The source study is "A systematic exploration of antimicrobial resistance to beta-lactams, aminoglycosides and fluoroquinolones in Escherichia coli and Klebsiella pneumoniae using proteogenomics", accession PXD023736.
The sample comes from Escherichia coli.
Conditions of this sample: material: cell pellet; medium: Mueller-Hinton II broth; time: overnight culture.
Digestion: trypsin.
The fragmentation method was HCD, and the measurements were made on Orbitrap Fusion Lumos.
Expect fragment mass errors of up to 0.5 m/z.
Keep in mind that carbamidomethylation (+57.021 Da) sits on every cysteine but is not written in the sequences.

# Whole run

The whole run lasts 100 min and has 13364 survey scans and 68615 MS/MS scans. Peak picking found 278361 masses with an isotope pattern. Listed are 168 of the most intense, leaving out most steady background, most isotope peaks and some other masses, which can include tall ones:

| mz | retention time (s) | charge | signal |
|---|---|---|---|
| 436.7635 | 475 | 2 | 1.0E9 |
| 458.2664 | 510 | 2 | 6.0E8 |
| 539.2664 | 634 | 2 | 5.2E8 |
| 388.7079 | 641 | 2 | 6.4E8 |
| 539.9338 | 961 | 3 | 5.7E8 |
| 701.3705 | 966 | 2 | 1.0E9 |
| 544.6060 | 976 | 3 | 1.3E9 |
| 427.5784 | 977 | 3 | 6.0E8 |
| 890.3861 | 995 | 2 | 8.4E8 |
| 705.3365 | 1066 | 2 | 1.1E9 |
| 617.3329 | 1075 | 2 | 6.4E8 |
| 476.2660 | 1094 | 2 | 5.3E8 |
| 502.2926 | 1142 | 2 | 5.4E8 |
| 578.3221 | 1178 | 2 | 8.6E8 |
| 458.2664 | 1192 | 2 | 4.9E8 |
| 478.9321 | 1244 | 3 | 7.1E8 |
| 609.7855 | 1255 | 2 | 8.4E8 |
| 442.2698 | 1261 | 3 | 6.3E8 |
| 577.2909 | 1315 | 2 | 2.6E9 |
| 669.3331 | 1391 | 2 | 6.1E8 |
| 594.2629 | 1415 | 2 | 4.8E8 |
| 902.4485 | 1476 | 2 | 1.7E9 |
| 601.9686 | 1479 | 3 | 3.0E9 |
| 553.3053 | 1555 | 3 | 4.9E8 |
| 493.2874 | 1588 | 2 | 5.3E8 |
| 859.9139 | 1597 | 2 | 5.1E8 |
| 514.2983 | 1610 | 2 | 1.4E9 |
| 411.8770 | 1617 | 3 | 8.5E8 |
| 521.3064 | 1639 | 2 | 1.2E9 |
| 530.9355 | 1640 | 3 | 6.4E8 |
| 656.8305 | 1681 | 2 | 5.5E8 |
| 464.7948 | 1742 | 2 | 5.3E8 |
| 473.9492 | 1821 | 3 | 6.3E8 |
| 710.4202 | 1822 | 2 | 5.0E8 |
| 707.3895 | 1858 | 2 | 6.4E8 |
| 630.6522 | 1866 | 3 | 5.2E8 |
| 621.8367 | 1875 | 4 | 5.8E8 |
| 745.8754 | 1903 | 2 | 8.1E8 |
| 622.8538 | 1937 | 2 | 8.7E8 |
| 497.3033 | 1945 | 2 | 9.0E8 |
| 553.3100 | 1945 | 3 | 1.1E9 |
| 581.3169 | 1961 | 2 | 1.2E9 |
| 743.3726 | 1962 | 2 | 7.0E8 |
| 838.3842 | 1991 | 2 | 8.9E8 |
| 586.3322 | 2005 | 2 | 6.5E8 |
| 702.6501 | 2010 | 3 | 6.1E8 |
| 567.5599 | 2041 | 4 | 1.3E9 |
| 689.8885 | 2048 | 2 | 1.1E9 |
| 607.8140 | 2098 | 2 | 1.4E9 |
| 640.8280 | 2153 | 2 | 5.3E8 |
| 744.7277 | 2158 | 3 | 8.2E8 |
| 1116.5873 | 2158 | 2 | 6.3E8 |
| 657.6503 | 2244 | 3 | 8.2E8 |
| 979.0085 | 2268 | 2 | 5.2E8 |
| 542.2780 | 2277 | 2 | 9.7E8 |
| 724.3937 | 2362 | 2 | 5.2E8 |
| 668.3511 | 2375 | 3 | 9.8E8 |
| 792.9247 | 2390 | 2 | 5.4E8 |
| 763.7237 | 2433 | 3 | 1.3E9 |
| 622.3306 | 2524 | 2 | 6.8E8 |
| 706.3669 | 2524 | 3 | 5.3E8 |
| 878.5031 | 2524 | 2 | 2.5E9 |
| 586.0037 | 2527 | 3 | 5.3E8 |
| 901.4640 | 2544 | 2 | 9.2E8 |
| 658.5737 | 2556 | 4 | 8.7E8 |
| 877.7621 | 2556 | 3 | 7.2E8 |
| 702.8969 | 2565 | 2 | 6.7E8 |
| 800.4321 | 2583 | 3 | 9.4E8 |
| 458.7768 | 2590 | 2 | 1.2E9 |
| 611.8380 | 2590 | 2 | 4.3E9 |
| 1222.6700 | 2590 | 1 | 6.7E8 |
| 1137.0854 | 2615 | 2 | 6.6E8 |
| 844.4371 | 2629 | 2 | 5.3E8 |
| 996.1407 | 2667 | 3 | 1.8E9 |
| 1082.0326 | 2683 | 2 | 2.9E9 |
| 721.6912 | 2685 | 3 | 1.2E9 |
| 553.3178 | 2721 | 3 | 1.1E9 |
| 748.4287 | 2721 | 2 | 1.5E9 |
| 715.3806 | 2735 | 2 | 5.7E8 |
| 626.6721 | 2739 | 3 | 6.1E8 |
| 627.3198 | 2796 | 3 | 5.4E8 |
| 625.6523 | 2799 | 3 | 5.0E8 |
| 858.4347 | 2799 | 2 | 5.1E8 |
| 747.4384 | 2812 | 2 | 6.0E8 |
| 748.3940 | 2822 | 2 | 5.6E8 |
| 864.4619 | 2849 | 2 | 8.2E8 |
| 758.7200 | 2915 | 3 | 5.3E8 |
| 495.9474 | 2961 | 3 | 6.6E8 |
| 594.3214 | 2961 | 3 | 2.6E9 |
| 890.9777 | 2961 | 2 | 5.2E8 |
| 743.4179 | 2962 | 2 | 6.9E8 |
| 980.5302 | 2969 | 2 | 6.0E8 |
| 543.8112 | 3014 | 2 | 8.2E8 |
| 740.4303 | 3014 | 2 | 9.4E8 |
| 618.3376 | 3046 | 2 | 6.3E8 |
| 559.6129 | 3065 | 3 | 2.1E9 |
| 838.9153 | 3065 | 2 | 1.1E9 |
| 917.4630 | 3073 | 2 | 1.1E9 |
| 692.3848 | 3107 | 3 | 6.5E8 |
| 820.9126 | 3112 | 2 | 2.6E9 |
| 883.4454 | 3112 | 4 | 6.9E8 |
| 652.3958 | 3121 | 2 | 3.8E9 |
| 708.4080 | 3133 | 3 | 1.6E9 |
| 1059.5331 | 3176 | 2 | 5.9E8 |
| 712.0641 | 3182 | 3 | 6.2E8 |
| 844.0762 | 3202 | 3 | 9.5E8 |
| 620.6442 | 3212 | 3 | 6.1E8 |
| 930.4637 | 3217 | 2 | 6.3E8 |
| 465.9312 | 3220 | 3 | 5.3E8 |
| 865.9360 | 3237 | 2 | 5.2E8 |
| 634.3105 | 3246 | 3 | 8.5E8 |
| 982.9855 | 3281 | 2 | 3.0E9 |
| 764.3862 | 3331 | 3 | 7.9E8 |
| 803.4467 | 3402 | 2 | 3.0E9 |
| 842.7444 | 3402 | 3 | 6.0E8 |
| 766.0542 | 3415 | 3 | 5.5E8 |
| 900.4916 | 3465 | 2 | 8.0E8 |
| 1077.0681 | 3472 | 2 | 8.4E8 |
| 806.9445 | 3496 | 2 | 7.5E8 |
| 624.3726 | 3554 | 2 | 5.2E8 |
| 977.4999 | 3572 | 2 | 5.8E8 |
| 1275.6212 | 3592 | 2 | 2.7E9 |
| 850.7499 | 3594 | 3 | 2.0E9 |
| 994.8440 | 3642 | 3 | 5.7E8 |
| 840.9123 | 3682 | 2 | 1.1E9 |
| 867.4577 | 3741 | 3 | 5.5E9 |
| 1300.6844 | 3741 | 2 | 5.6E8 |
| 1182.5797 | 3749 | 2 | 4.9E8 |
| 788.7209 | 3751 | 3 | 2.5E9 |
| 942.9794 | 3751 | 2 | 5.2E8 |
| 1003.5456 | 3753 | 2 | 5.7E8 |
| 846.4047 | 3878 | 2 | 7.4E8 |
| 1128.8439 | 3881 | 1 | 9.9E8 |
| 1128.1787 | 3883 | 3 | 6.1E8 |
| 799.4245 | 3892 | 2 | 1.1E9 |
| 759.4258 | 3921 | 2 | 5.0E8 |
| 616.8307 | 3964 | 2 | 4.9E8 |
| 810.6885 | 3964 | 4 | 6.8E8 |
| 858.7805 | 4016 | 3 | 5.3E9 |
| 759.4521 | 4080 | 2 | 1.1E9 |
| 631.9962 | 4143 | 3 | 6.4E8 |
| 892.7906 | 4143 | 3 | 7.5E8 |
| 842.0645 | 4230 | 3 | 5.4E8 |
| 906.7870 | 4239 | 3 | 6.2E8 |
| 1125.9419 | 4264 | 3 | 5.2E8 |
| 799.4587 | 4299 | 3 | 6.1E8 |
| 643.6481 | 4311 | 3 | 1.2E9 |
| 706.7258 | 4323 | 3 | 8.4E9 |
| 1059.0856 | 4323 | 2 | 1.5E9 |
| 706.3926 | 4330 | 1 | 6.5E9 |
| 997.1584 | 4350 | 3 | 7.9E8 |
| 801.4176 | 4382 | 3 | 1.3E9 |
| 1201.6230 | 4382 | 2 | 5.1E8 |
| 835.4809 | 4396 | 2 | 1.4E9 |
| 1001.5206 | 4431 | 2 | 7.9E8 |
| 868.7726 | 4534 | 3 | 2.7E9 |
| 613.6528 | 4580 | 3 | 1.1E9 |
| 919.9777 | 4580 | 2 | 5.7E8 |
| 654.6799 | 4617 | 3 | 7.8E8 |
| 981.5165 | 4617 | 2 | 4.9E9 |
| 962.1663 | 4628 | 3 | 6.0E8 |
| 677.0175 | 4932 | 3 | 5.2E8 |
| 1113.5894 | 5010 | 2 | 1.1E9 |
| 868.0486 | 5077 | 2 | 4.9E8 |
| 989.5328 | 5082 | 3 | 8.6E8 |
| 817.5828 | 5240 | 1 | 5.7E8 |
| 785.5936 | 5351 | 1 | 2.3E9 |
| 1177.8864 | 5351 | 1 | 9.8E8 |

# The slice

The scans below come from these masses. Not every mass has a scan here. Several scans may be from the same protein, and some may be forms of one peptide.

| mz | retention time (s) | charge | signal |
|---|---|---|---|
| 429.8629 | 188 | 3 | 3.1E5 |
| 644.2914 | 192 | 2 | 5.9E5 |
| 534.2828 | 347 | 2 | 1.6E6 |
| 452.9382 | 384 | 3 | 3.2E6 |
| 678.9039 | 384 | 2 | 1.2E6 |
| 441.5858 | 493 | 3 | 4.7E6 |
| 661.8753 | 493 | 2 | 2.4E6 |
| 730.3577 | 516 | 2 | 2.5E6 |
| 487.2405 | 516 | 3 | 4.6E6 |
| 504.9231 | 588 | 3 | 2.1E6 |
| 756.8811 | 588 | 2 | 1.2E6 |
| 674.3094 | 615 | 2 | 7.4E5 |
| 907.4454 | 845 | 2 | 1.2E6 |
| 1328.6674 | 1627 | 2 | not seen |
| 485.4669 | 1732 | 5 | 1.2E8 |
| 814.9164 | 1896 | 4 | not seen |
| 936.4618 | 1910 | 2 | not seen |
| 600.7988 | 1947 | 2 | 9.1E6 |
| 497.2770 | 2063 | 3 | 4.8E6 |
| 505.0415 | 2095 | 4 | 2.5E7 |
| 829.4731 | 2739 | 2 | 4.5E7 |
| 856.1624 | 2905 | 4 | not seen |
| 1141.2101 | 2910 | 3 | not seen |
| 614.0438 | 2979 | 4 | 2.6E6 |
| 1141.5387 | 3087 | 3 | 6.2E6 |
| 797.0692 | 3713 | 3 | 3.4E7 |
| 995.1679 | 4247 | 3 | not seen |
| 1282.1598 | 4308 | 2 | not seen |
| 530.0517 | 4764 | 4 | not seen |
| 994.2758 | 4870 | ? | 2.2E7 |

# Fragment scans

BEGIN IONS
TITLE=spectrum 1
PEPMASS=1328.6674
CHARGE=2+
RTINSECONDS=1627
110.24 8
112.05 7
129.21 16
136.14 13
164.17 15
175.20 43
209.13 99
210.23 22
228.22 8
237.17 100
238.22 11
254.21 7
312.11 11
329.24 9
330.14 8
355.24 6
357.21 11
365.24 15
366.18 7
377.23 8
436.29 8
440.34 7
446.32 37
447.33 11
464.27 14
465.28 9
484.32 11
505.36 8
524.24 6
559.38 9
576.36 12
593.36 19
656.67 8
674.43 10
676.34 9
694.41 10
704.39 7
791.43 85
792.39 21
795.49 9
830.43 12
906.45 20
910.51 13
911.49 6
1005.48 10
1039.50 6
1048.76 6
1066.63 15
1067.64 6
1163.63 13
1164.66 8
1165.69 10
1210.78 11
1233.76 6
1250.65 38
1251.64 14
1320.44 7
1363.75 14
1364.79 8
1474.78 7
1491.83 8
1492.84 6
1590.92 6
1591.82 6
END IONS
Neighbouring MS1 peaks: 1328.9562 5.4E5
Ions assigned:
y1+	175.20
y3+	377.23
y4+	505.36
y6+	704.39
y7+	791.43
y8+	906.45
y9+	1005.48
y11+	1163.63
y12+	1250.65
y13+	1363.75
y14+	1491.83
y15+	1590.92
y23++	1210.78
b2+	237.17
b3+	365.24
b4+	464.27
b5+	593.36
b6+	694.41
b7+	795.49
b8+	910.51
b10+	1066.63
b11+	1165.69
y5-NH3+	559.38
y14-NH3+	1474.78
b4-H2O+	446.32
b6-H2O+	676.34
b10-H2O+	1048.76
a2+	209.13
a4+	436.29
y5+ or b5-NH3+	576.36
precursor-NH3++	1320.44
y7+ iso1	792.39
b8+ iso1	911.49
b10+ iso1	1067.64
y11+ iso1	1164.66
y12+ iso1	1251.64
y13+ iso1	1364.79
y14+ iso1	1492.84
y15+ iso1	1591.82
Leading candidate: HVKVETTDGVVQLSGTVDSQAQSDR (99%)

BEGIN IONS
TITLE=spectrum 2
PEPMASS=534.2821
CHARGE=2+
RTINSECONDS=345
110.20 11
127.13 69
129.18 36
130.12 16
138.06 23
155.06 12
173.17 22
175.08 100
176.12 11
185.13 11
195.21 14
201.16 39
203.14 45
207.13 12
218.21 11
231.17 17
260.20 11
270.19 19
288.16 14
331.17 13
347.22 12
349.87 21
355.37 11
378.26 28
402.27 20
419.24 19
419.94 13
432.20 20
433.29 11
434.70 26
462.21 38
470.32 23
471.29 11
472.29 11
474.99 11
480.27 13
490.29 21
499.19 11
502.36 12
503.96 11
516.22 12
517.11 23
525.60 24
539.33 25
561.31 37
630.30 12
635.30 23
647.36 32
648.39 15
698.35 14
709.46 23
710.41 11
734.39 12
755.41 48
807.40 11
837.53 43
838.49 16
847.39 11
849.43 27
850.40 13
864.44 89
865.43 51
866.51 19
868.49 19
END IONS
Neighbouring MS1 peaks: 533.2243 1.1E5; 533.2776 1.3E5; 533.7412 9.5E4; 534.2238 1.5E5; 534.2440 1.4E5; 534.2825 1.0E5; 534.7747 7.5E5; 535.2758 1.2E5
Ions assigned:
y1+	175.08
y4+	402.27
y5+	539.33
y7+	709.46
y7++	355.37
y9+	837.53
b2+	231.17
b3+	288.16
a2+	203.14
a3+	260.20
a4+	331.17
b3-H2O+ or y5++	270.19
precursor-H2O++	525.60
imm(H)	110.20
y7+ iso1	710.41
y9+ iso1	838.49
Leading candidate: TEGAGLHGVAR (98%)

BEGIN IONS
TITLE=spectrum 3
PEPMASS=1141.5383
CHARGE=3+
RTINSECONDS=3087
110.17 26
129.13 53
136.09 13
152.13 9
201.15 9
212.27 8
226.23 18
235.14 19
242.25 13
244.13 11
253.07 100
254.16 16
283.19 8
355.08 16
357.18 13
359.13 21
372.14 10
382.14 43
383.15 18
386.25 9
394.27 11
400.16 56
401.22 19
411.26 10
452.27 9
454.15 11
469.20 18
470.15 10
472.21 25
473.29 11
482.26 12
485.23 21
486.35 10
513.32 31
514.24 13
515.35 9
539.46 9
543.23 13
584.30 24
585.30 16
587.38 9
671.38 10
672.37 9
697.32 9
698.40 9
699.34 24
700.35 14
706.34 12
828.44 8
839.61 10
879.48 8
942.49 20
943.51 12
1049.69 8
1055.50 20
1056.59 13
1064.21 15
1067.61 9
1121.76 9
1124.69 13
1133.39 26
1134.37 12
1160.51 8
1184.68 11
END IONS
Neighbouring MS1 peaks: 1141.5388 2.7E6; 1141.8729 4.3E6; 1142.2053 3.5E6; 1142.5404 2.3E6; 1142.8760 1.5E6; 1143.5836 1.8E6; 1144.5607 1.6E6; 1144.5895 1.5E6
Ions assigned:
y2+	235.14
y6+	706.34
y21++	1184.68
b2+	253.07
b3+	400.16
b4+	513.32
b5+	584.30
b6+	699.34
b9+	942.49
b10+	1055.50
y10-NH3+	1160.51
b3-H2O+	382.14
a3+	372.14
a4+	485.23
a6+	671.38
imm(H)	110.17
b3+ iso1	401.22
b4+ iso1	514.24
b6+ iso1	700.35
b10+ iso1	1056.59
Leading candidate: HDFIAN[Deamidated]GGELKPQENPNAQAIQDDLKDIDSE (80%)

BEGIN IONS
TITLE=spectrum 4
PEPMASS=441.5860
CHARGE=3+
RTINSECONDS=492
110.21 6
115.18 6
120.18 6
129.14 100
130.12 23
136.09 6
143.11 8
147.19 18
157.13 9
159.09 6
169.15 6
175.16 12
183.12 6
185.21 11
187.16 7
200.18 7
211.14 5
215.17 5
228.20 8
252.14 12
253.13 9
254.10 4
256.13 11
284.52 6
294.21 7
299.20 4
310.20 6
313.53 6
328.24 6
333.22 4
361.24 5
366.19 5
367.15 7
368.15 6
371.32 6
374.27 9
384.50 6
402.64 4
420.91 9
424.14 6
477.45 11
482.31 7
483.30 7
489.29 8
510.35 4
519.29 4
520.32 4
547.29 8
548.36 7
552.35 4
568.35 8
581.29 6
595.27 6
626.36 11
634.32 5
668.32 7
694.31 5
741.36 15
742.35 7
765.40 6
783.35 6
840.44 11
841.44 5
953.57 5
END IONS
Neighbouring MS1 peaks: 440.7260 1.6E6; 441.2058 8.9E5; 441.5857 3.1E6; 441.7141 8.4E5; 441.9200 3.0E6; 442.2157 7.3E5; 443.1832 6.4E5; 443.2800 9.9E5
Ions assigned:
y1+	147.19
y3+	374.27
y4+	489.29
y5+	626.36
y6+	741.36
y6++	371.32
y7+	840.44
y7++	420.91
y8+	953.57
y8++	477.45
b2+	228.20
b3+	299.20
y1-H2O+	129.14
b2-NH3+	211.14
a2+	200.18
imm(H)	110.21
y6+ iso1	742.35
y7+ iso1	841.44
Leading candidate: VKAALVDHDNIK (99%)

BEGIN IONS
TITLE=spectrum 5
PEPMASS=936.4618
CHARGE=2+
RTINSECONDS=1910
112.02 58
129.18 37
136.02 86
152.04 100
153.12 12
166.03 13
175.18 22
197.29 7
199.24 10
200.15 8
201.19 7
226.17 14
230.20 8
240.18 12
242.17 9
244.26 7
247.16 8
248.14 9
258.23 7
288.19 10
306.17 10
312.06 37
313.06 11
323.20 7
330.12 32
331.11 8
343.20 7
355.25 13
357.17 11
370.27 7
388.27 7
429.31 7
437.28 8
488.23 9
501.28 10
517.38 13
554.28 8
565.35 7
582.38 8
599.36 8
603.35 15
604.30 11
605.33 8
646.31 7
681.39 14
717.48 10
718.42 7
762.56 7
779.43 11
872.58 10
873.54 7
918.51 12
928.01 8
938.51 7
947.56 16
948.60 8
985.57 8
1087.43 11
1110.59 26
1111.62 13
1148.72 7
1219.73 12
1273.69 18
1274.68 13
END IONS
Ions assigned:
y1+	175.18
y5+	517.38
y6+	646.31
y7+	717.48
y9+	947.56
y10+	1110.59
y11+	1273.69
y15++	872.58
b2+	242.17
b3+	357.17
b5+	599.36
b6+	762.56
y4-NH3+	429.31
b5-NH3+	582.38
imm(Y)	136.02
y9+ iso1	948.60
y10+ iso1	1111.62
y11+ iso1	1274.68
Leading candidate: KLDNQYYTEAEASLAR (99%)

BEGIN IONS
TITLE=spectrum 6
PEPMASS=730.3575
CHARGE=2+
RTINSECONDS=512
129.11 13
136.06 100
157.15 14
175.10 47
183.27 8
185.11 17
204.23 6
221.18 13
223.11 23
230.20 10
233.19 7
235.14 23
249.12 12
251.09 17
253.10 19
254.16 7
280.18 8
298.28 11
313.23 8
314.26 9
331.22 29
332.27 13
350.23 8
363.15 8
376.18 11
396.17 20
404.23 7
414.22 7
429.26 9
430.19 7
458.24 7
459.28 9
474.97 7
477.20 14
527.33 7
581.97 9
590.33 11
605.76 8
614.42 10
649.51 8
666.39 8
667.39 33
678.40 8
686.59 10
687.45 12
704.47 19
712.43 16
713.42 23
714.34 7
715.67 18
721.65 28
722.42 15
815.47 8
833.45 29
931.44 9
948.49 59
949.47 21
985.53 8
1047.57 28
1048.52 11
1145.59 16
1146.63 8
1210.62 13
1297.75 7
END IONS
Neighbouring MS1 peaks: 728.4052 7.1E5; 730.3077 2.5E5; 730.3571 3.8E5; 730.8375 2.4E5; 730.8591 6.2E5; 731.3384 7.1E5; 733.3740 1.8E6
Ions assigned:
y1+	175.10
y2+	331.22
y10++	581.97
b2+	185.11
b3+	298.28
b4+	458.24
y2-H2O+	313.23
y2-NH3+	314.26
y3-NH3+	429.26
y9-NH3+	985.53
y10-NH3+	1145.59
b3-H2O+	280.18
a2+ or y1-H2O+	157.15
precursor-H2O++	721.65
y10-NH3+ iso1	1146.63
Leading candidate: SPICGNSIGQDRR (99%)

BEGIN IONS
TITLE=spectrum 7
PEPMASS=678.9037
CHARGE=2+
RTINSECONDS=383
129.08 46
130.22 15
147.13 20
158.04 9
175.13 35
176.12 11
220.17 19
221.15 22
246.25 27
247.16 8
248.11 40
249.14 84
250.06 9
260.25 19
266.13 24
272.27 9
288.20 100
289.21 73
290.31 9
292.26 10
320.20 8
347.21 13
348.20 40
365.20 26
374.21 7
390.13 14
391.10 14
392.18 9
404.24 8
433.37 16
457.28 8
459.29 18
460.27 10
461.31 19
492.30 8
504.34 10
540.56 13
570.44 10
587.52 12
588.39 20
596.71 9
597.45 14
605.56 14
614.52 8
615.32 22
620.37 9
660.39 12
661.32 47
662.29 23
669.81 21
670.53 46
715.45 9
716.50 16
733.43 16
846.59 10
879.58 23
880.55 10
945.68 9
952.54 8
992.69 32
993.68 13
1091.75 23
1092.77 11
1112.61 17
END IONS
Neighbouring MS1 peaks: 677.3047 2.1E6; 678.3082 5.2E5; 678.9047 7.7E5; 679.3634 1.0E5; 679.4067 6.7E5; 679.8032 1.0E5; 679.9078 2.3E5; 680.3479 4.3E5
Ions assigned:
y1+	147.13
y2+	260.25
y4+	459.29
y5+	588.39
y6+	716.50
y7+	879.58
y8+	992.69
y9+	1091.75
b2+	266.13
b3+	365.20
y1-H2O+	129.08
b2-H2O+	248.11
b2-NH3+	249.14
b3-H2O+	347.21
b3-NH3+	348.20
b4-NH3+	461.31
b8-NH3+	952.54
precursor-H2O++	669.81
y7+ iso1	880.55
y8+ iso1	993.68
y9+ iso1	1092.77
Leading candidate: QHVIYKEAKIK (99%)

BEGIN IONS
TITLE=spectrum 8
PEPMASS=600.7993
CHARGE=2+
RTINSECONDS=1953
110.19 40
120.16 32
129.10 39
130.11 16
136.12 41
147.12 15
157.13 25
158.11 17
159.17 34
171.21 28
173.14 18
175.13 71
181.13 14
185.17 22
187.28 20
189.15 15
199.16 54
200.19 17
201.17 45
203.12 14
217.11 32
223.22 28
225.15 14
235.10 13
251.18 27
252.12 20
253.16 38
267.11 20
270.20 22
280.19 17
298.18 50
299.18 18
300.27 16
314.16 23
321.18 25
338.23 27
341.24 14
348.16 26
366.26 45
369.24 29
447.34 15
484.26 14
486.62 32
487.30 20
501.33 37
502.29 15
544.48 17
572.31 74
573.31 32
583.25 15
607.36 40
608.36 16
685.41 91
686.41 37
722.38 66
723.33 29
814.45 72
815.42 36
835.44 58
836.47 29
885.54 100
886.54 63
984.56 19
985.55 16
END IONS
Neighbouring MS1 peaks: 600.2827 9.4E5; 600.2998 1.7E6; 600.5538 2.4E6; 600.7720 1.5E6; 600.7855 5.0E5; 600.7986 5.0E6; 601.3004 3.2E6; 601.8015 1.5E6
Ions assigned:
y1+	175.13
y2+	338.23
y3+	501.33
y4+	572.31
y5+	685.41
y6+	814.45
y7+	885.54
y8+	984.56
b2+	217.11
y1-H2O+	157.13
y2-NH3+	321.18
y3-NH3+	484.26
b2-H2O+	199.16
b3-H2O+	298.18
b4-H2O+	369.24
a2+	189.15
imm(Y)	136.12
y3+ iso1	502.29
y4+ iso1	573.31
y5+ iso1	686.41
y6+ iso1	815.42
y7+ iso1	886.54
Leading candidate: ESVAELAYYR (99%)

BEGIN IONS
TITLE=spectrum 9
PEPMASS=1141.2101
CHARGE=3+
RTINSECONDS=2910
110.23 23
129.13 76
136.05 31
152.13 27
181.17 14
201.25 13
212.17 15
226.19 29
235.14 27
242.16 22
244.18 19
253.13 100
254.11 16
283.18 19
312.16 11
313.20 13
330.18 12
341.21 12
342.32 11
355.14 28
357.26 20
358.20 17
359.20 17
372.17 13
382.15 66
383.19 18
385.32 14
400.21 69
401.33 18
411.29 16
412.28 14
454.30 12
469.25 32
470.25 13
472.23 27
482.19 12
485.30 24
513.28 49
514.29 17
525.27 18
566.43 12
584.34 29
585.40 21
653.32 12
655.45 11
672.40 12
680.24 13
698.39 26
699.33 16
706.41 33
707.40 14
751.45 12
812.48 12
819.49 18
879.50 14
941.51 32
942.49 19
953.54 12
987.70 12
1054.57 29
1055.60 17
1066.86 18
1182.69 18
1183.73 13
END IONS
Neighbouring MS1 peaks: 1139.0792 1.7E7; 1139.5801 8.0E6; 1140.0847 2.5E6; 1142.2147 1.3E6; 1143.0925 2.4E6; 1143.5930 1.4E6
Ions assigned:
y2+	235.14
y6+	706.41
y7+	819.49
y9++	525.27
b2+	253.13
b3+	400.21
b4+	513.28
b5+	584.34
b6+	698.39
b8+	812.48
b9+	941.51
b10+	1054.57
b11+	1182.69
b20++	1066.86
b3-H2O+	382.15
a3+	372.17
a4+	485.30
b3-H2O+ iso1	383.19
b3+ iso1	401.33
b4+ iso1	514.29
y6+ iso1	707.40
b9+ iso1	942.49
b10+ iso1	1055.60
b11+ iso1	1183.73
Leading candidate: HDFIANGGELKPQENPNAQAIQDDLKDIDSE (90%)

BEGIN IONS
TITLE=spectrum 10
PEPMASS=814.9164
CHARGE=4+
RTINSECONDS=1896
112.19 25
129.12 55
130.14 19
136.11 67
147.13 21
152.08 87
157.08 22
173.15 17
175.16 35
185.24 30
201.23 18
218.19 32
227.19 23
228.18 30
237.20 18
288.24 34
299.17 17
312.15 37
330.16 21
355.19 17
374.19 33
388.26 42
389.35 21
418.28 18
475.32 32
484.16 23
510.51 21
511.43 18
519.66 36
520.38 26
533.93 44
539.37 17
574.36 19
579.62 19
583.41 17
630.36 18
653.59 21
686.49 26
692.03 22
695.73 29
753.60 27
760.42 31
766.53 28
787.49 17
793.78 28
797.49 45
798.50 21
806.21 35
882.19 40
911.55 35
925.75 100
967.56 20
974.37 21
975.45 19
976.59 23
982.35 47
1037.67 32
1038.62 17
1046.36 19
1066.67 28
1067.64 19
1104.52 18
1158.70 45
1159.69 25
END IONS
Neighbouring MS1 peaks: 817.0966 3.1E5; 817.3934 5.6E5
Ions assigned:
y1+	147.13
y2+	218.19
y4+	418.28
y9+	976.59
y10+	1104.52
y14++	753.60
y17++	882.19
y18++	925.75
y19++	982.35
y20++	1046.36
b2+	237.20
b9+	967.56
b9++	484.16
b10+	1066.67
b10++	533.93
b11++	583.41
y1-H2O+	129.12
b10+ iso1	1067.64
Leading candidate: HVKVETTDGVVQLSGTVDSQAQSDRAESIAK via the M+1 peak (80%); or HVKVETTDGVVQ[Deamidated]LSGTVDSQAQSDRAESIAK (5%)

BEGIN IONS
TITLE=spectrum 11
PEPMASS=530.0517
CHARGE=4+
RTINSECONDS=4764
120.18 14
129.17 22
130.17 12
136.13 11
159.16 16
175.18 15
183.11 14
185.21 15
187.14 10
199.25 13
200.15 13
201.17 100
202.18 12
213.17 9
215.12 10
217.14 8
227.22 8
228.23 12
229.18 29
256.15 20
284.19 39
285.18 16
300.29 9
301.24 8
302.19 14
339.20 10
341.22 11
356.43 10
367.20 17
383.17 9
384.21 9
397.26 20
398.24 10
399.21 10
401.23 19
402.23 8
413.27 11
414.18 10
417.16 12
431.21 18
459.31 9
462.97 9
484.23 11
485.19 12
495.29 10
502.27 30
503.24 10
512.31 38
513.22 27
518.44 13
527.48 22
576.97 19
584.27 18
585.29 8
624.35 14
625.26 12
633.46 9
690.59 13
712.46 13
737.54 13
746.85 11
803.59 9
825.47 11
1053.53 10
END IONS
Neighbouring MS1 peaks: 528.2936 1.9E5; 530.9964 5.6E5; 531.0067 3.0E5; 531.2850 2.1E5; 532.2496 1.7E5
Ions assigned:
y2+	284.19
y3+	413.27
y5+	584.27
y6+	712.46
y7+	825.47
y8++	462.97
y9+	1053.53
y9++	527.48
y10++	576.97
y11++	633.46
y12++	690.59
y14++	803.59
b2+	229.18
b4+	512.31
y1-H2O+	129.17
a2+	201.17
imm(W)	159.16
y5+ iso1	585.29
Leading candidate: DIPWLLNIVEVLKGNEHK (99%)

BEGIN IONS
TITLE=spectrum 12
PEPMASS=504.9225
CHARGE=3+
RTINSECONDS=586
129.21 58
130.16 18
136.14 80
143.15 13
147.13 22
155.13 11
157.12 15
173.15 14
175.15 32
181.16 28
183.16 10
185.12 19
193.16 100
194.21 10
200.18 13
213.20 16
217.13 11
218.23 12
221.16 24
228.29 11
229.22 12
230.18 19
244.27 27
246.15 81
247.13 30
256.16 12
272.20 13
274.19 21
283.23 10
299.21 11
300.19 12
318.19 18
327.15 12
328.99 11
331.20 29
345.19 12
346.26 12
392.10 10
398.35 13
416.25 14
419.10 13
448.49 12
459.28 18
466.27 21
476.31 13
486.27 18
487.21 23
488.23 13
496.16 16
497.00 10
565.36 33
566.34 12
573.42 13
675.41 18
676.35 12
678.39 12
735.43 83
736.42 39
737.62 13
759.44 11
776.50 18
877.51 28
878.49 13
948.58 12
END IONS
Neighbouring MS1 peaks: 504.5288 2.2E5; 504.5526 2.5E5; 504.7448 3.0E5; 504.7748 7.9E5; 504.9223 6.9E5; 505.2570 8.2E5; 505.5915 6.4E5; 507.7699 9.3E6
Ions assigned:
y1+	147.13
y2+	218.23
y3+	346.26
y4+	459.28
y4++	230.18
y6+	675.41
y7+	776.50
y8+	877.51
y9+	948.58
b2+	221.16
b4++	175.15
b6+	565.36
y1-H2O+	129.21
y2-H2O+	200.18
b3-H2O+	274.19
b4-H2O+	331.20
a2+	193.16
imm(Y)	136.14
b6+ iso1	566.34
y8+ iso1	878.49
Leading candidate: GYAGDTATTSEIKAK (99%)

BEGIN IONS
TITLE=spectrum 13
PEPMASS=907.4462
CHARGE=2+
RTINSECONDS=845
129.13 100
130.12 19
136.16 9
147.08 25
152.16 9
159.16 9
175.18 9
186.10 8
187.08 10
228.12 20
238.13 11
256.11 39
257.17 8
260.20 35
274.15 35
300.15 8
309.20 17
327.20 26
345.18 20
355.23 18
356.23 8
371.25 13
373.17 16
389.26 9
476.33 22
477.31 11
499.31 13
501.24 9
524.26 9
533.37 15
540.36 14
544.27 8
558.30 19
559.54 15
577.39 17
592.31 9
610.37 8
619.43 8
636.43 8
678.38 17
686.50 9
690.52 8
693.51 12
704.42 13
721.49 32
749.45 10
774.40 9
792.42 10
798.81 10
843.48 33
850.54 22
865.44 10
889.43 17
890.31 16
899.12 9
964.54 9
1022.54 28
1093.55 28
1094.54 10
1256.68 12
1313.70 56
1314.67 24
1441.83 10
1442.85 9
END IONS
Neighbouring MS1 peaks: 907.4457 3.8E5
Ions assigned:
y1+	147.08
y2+	260.20
y3+	389.26
y4+	476.33
y5+	577.39
y6+	678.38
y7+	749.45
y8+	850.54
y10+	1022.54
y11+	1093.55
y12+	1256.68
y13+	1313.70
y14+	1441.83
b2+	187.08
b3+	274.15
b4+	373.17
b5+	501.24
b6+	558.30
b8+	792.42
b10+	964.54
b11++	533.37
b13++	619.43
y1-H2O+	129.13
y3-H2O+	371.25
b3-H2O+	256.11
b4-H2O+	355.23
b6-H2O+	540.36
b7-NH3+	704.42
b8-H2O+	774.40
a2+	159.16
a4+	345.18
y14++ or b7+	721.49
imm(Y)	136.16
y11+ iso1	1094.54
y13+ iso1	1314.67
y14+ iso1	1442.85
Leading candidate: EGSVKGYAGDTATTSEIK (99%)

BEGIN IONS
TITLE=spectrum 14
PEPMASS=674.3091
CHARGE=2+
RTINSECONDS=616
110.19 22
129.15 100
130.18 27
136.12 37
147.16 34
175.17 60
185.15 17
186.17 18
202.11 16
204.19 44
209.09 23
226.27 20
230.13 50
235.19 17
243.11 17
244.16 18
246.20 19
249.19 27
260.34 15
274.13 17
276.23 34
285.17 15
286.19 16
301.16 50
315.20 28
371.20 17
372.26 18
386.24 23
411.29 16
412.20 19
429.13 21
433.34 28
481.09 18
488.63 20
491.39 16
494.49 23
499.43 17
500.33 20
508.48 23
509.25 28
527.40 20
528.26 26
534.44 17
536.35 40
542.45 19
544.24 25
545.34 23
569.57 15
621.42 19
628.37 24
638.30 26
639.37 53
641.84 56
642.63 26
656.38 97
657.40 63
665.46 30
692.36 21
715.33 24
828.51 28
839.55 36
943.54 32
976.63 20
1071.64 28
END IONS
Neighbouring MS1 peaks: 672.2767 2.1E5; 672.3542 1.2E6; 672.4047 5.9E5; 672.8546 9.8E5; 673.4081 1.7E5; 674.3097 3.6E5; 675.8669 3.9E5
Ions assigned:
y1+	147.16
y2+	204.19
y4+	433.34
y6+	692.36
y7+	839.55
y8+	976.63
b2+	230.13
b3+	301.16
b4+	372.26
b5+	509.25
b6+	656.38
y1-H2O+	129.15
y2-H2O+	186.17
y3-NH3+	315.20
b6-H2O+	638.30
a2+	202.11
a6+	628.37
precursor-H2O++	665.46
imm(H)	110.19
Leading candidate: NDAAHFCVTQGK (99%)

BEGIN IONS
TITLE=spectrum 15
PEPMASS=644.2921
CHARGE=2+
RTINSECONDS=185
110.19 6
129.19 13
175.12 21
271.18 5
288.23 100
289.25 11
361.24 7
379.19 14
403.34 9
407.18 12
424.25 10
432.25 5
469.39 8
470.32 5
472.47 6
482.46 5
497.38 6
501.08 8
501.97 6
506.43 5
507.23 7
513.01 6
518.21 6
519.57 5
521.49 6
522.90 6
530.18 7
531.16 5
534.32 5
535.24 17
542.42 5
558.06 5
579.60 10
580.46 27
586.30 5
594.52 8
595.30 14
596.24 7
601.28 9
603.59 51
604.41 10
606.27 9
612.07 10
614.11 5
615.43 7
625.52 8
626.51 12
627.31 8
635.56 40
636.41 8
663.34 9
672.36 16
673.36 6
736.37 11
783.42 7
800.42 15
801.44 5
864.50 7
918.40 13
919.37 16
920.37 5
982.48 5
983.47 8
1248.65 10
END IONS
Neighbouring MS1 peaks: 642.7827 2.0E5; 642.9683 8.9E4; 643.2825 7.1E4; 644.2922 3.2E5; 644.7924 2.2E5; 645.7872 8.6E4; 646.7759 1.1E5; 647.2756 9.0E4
Ions assigned:
y1+	175.12
y2+	288.23
y3+	403.34
y4+	518.21
y6+	736.37
y7+	864.50
y10++	580.46
b4+	424.25
y2-NH3+	271.18
b4-NH3+	407.18
b5-H2O+	534.32
b5-NH3+	535.24
b6-NH3+	606.27
b9-H2O+	982.48
a6+	595.30
precursor-H2O++	635.56
imm(H)	110.19
Leading candidate: QGTHQAM[Oxidation]DDIR (99%)

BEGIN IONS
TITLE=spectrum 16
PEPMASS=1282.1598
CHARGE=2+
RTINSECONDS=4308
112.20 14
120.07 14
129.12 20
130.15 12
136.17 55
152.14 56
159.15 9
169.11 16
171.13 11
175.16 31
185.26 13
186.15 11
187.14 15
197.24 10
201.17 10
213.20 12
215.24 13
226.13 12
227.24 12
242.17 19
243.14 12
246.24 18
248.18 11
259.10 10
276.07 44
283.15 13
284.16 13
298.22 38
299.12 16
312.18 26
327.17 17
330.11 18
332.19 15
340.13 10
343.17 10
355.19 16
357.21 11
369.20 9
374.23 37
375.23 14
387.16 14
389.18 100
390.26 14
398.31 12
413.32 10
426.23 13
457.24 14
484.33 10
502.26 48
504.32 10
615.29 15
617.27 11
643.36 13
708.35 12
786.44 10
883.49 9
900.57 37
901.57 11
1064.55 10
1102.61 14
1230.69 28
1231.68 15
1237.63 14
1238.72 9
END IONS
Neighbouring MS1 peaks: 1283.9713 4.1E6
Ions assigned:
y1+	175.16
y2+	246.24
y3+	375.23
y4+	504.32
y5+	617.27
y7+	900.57
y9+	1102.61
y10+	1230.69
b2+	276.07
b3+	389.18
b4+	502.26
b5+	615.29
y3-H2O+	357.21
y6-NH3+	786.44
y7-NH3+	883.49
b4-H2O+	484.33
a2+	248.18
imm(F)	120.07
imm(W)	159.15
b3+ iso1	390.26
y7+ iso1	901.57
y10+ iso1	1231.68
Leading candidate: DCLLIQLSQFDKTTPWLEEAR (90%)

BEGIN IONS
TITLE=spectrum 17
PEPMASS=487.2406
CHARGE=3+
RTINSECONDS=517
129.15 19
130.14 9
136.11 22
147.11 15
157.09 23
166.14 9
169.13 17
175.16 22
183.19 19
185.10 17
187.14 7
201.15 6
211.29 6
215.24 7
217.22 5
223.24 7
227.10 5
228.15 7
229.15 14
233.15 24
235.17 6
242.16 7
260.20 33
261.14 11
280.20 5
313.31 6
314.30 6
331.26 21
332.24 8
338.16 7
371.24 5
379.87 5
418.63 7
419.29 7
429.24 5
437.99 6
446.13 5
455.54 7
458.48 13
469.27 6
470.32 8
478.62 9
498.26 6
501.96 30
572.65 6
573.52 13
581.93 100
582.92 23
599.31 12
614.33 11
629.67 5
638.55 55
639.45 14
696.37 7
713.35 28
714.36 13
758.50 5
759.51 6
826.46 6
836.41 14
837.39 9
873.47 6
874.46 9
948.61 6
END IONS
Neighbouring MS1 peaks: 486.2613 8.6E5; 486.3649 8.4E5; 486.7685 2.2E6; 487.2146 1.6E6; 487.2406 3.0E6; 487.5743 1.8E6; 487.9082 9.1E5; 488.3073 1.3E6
Same neutral mass as scan 6, in a different charge state and at about the same time. Shared peaks include that scan's b2+, y1+, y2+ and y10++.
Ions assigned:
y1+	175.16
y2+	331.26
y2++	166.14
y3+	446.13
y9++	501.96
y10++	581.93
y11++	638.55
b2+	185.10
y2-H2O+	313.31
y2-NH3+	314.30
y3-NH3+	429.24
y5-NH3+	614.33
b3-H2O+	280.20
a2+ or y1-H2O+	157.09
y12+++ or b4+	458.48
Leading candidate: SPICGNSIGQDRR (99%)

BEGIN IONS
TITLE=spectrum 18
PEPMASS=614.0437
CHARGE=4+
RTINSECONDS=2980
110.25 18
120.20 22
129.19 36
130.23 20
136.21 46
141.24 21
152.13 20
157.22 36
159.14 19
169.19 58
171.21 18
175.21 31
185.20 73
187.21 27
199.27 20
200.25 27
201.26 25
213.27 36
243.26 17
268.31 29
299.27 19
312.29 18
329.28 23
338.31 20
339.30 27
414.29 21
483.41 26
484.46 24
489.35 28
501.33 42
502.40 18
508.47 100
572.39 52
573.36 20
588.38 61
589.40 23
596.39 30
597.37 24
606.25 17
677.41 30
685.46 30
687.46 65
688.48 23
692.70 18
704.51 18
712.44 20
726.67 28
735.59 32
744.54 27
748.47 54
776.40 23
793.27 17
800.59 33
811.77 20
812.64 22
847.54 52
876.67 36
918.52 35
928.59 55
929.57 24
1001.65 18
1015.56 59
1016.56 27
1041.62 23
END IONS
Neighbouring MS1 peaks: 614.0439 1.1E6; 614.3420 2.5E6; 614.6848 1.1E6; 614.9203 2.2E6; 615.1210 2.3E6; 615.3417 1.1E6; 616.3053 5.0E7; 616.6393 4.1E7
Relative to scan 8, this peptide measures about 1252.56 Da heavier. Shared peaks include scan 8's y1+, y2+, y3+, y4+ and y5+.
Ions assigned:
y1+	175.21
y2+	338.31
y3+	501.33
y4+	572.39
y5+	685.46
y13++	793.27
y17++	1015.56
b6++	312.29
y1-H2O+	157.22
y3-H2O+	483.41
b6-NH3+	606.25
y12++ or b13++	735.59
imm(H)	110.25
imm(Y)	136.21
y3+ iso1	502.40
y4+ iso1	573.36
Leading candidate: QGTHQAMDDIRESVAELAYYR (90%)

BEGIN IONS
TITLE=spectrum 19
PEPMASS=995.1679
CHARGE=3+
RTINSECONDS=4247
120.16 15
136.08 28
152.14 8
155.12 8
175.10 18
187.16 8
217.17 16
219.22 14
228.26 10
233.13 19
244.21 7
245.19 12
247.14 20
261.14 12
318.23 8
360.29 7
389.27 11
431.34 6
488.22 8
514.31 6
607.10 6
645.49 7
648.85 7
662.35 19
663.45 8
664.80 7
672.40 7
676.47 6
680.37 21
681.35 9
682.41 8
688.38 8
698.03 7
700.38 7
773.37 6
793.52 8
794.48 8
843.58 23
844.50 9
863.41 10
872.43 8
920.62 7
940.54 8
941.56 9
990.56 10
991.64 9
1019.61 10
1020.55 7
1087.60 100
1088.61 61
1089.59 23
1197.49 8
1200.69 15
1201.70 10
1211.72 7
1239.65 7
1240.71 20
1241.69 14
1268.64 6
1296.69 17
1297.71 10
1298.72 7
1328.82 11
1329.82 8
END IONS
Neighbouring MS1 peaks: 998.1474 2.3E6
Ions assigned:
y1+	175.10
y3+	389.27
y6+	680.37
y7+	843.58
y8+	990.56
y9+	1087.60
y10+	1200.69
y11+	1328.82
y11++	664.80
b7+	700.38
b8+	863.41
b9+	920.62
b10+	1019.61
b13+	1296.69
b13++	648.85
y6-H2O+	662.35
b2-H2O+	187.16
b5-H2O+	488.22
b14-H2O++	688.38
a7+	672.40
imm(F)	120.16
imm(Y)	136.08
y6+ iso1	681.35
b10+ iso1	1020.55
y9+ iso1	1088.61
y10+ iso1	1201.70
b13+ iso1	1297.71
y11+ iso1	1329.82
Leading candidate: FGSTLGHYGVGYGPYVQLPFYGSFTLR (99%)

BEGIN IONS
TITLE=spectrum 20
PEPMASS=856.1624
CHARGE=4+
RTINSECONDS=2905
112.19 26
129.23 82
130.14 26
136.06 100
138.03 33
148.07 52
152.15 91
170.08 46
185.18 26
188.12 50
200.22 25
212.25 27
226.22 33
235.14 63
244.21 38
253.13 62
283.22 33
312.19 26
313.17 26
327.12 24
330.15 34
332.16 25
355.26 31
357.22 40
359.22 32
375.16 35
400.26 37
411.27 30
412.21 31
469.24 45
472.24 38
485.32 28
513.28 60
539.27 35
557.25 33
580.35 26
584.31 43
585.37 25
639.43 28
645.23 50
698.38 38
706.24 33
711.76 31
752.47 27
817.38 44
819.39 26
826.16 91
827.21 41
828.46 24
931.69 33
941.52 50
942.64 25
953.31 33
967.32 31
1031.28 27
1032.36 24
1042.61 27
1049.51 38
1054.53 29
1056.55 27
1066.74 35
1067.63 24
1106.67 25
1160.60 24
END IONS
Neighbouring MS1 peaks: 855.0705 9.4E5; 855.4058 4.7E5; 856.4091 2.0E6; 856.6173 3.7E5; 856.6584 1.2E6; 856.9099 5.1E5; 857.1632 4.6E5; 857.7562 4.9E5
The same neutral mass as scan 9, at another charge and at about the same time. Shared peaks include that scan's b5+, b6+, b9+, b10+, b20++, y2+, y6+ and y7+.
Ions assigned:
y1+	148.07
y2+	235.14
y6+	706.24
y7+	819.39
y9+	1049.51
b2+	253.13
b3+	400.26
b4+	513.28
b5+	584.31
b6+	698.38
b9+	941.52
b10+	1054.53
b15++	826.16
b17++	931.69
b18++	967.32
b19++	1031.28
b20++	1066.74
y3-H2O+	332.16
y10-NH3+	1160.60
a4+	485.32
b9+ iso1	942.64
Leading candidate: HDFIANGGELKPQENPNAQAIQDDLKDIDSE (99%)

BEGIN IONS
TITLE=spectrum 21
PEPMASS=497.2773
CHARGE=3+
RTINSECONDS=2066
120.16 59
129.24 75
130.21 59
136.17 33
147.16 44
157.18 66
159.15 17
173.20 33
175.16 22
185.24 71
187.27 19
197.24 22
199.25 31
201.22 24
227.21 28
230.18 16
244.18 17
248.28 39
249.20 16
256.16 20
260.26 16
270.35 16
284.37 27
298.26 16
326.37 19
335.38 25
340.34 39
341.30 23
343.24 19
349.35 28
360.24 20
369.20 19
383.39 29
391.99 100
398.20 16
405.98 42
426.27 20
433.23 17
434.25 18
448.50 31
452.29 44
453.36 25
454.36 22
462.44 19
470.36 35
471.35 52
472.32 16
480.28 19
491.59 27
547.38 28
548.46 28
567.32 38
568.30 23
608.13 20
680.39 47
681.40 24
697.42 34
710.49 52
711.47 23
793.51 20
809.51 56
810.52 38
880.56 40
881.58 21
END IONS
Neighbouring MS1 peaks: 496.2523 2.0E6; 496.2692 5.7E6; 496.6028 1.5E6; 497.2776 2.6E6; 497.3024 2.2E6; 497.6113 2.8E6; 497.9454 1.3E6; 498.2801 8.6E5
Ions assigned:
y1+	147.16
y2+	248.28
y4+	452.29
y5+	567.32
y5++	284.37
y6+	680.39
y7+	793.51
b2+	343.24
b3+	471.35
b5+	697.42
b5++	349.35
b6++	405.98
b7++	462.44
b9++	548.46
y2-H2O+	230.18
y4-H2O+	434.25
a1+ or y1-H2O+	129.24
precursor-H2O+++	491.59
imm(F)	120.16
imm(W)	159.15
b3+ iso1	472.32
y6+ iso1	681.40
Leading candidate: RWKPEILDGFTK (99%)

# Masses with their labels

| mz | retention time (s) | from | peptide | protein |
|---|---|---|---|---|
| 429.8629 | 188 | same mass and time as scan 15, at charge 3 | QGTHQAM[Oxidation]DDIR | orn |
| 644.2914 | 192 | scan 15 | QGTHQAM[Oxidation]DDIR | orn |
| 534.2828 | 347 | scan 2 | TEGAGLHGVAR | Uncharacterized protein (A0A0H3JIG2) |
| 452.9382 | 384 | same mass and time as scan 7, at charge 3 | QHVIYKEAKIK | rpmG |
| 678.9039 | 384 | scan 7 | QHVIYKEAKIK | rpmG |
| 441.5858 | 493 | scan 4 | VKAALVDHDNIK | osmY |
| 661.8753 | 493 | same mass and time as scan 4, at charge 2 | VKAALVDHDNIK | osmY |
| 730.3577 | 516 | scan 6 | SPICGNSIGQDRR | orn |
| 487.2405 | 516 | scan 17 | SPICGNSIGQDRR | orn |
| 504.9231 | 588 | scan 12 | GYAGDTATTSEIKAK | osmY |
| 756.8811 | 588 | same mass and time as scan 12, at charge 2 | GYAGDTATTSEIKAK | osmY |
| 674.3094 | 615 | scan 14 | NDAAHFCVTQGK | Uncharacterized protein (A0A0H3JIG2) |
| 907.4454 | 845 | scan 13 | EGSVKGYAGDTATTSEIK | osmY |
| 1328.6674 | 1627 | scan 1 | HVKVETTDGVVQLSGTVDSQAQSDR | osmY |
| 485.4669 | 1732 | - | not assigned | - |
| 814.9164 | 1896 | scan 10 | HVKVETTDGVVQLSGTVDSQAQSDRAESIAK via the M+1 peak (modification uncertain) | osmY |
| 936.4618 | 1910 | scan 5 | KLDNQYYTEAEASLAR | Uncharacterized protein (A0A0H3JIG2) |
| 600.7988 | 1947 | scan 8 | ESVAELAYYR | orn |
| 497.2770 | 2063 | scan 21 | RWKPEILDGFTK | orn |
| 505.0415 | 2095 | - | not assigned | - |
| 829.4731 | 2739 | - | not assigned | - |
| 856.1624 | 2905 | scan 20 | HDFIANGGELKPQENPNAQAIQDDLKDIDSE | mlaA |
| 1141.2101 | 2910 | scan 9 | HDFIANGGELKPQENPNAQAIQDDLKDIDSE | mlaA |
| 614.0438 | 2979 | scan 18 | QGTHQAMDDIRESVAELAYYR | orn |
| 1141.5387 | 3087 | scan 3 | HDFIAN[Deamidated]GGELKPQENPNAQAIQDDLKDIDSE (uncertain) | mlaA, if the peptide is right |
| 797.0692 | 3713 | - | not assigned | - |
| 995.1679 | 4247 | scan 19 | FGSTLGHYGVGYGPYVQLPFYGSFTLR | mlaA |
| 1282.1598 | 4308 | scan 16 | DCLLIQLSQFDKTTPWLEEAR | rpoN |
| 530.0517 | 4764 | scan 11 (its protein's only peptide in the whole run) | DIPWLLNIVEVLKGNEHK | fdnI (rests on one peptide) |
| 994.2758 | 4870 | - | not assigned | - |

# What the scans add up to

- Scans 1, 4, 10, 12 and 13: 5 peptides of Osmotically-inducible protein Y (osmY, P0AFH8). These scans cover residues 63-74, 126-145 and 156-186 of its 201 residues.
- Scans 2, 5 and 14: 3 peptides of Uncharacterized protein (Z3251, A0A0H3JIG2). These scans cover residues 61-76, 88-99 and 108-118 of its 125 residues.
- Scans 6, 8, 15, 17, 18 and 21: 5 peptides of Oligoribonuclease (orn, Q8XDP0). These scans cover residues 102-114 and 143-175 of its 181 residues.
- Scans 9, 19 and 20: 2 peptides of Intermembrane phospholipid transport system lipoprotein MlaA (mlaA, P76506). These scans cover residues 133-159 and 221-251 of its 251 residues. Scan 3 may belong here too.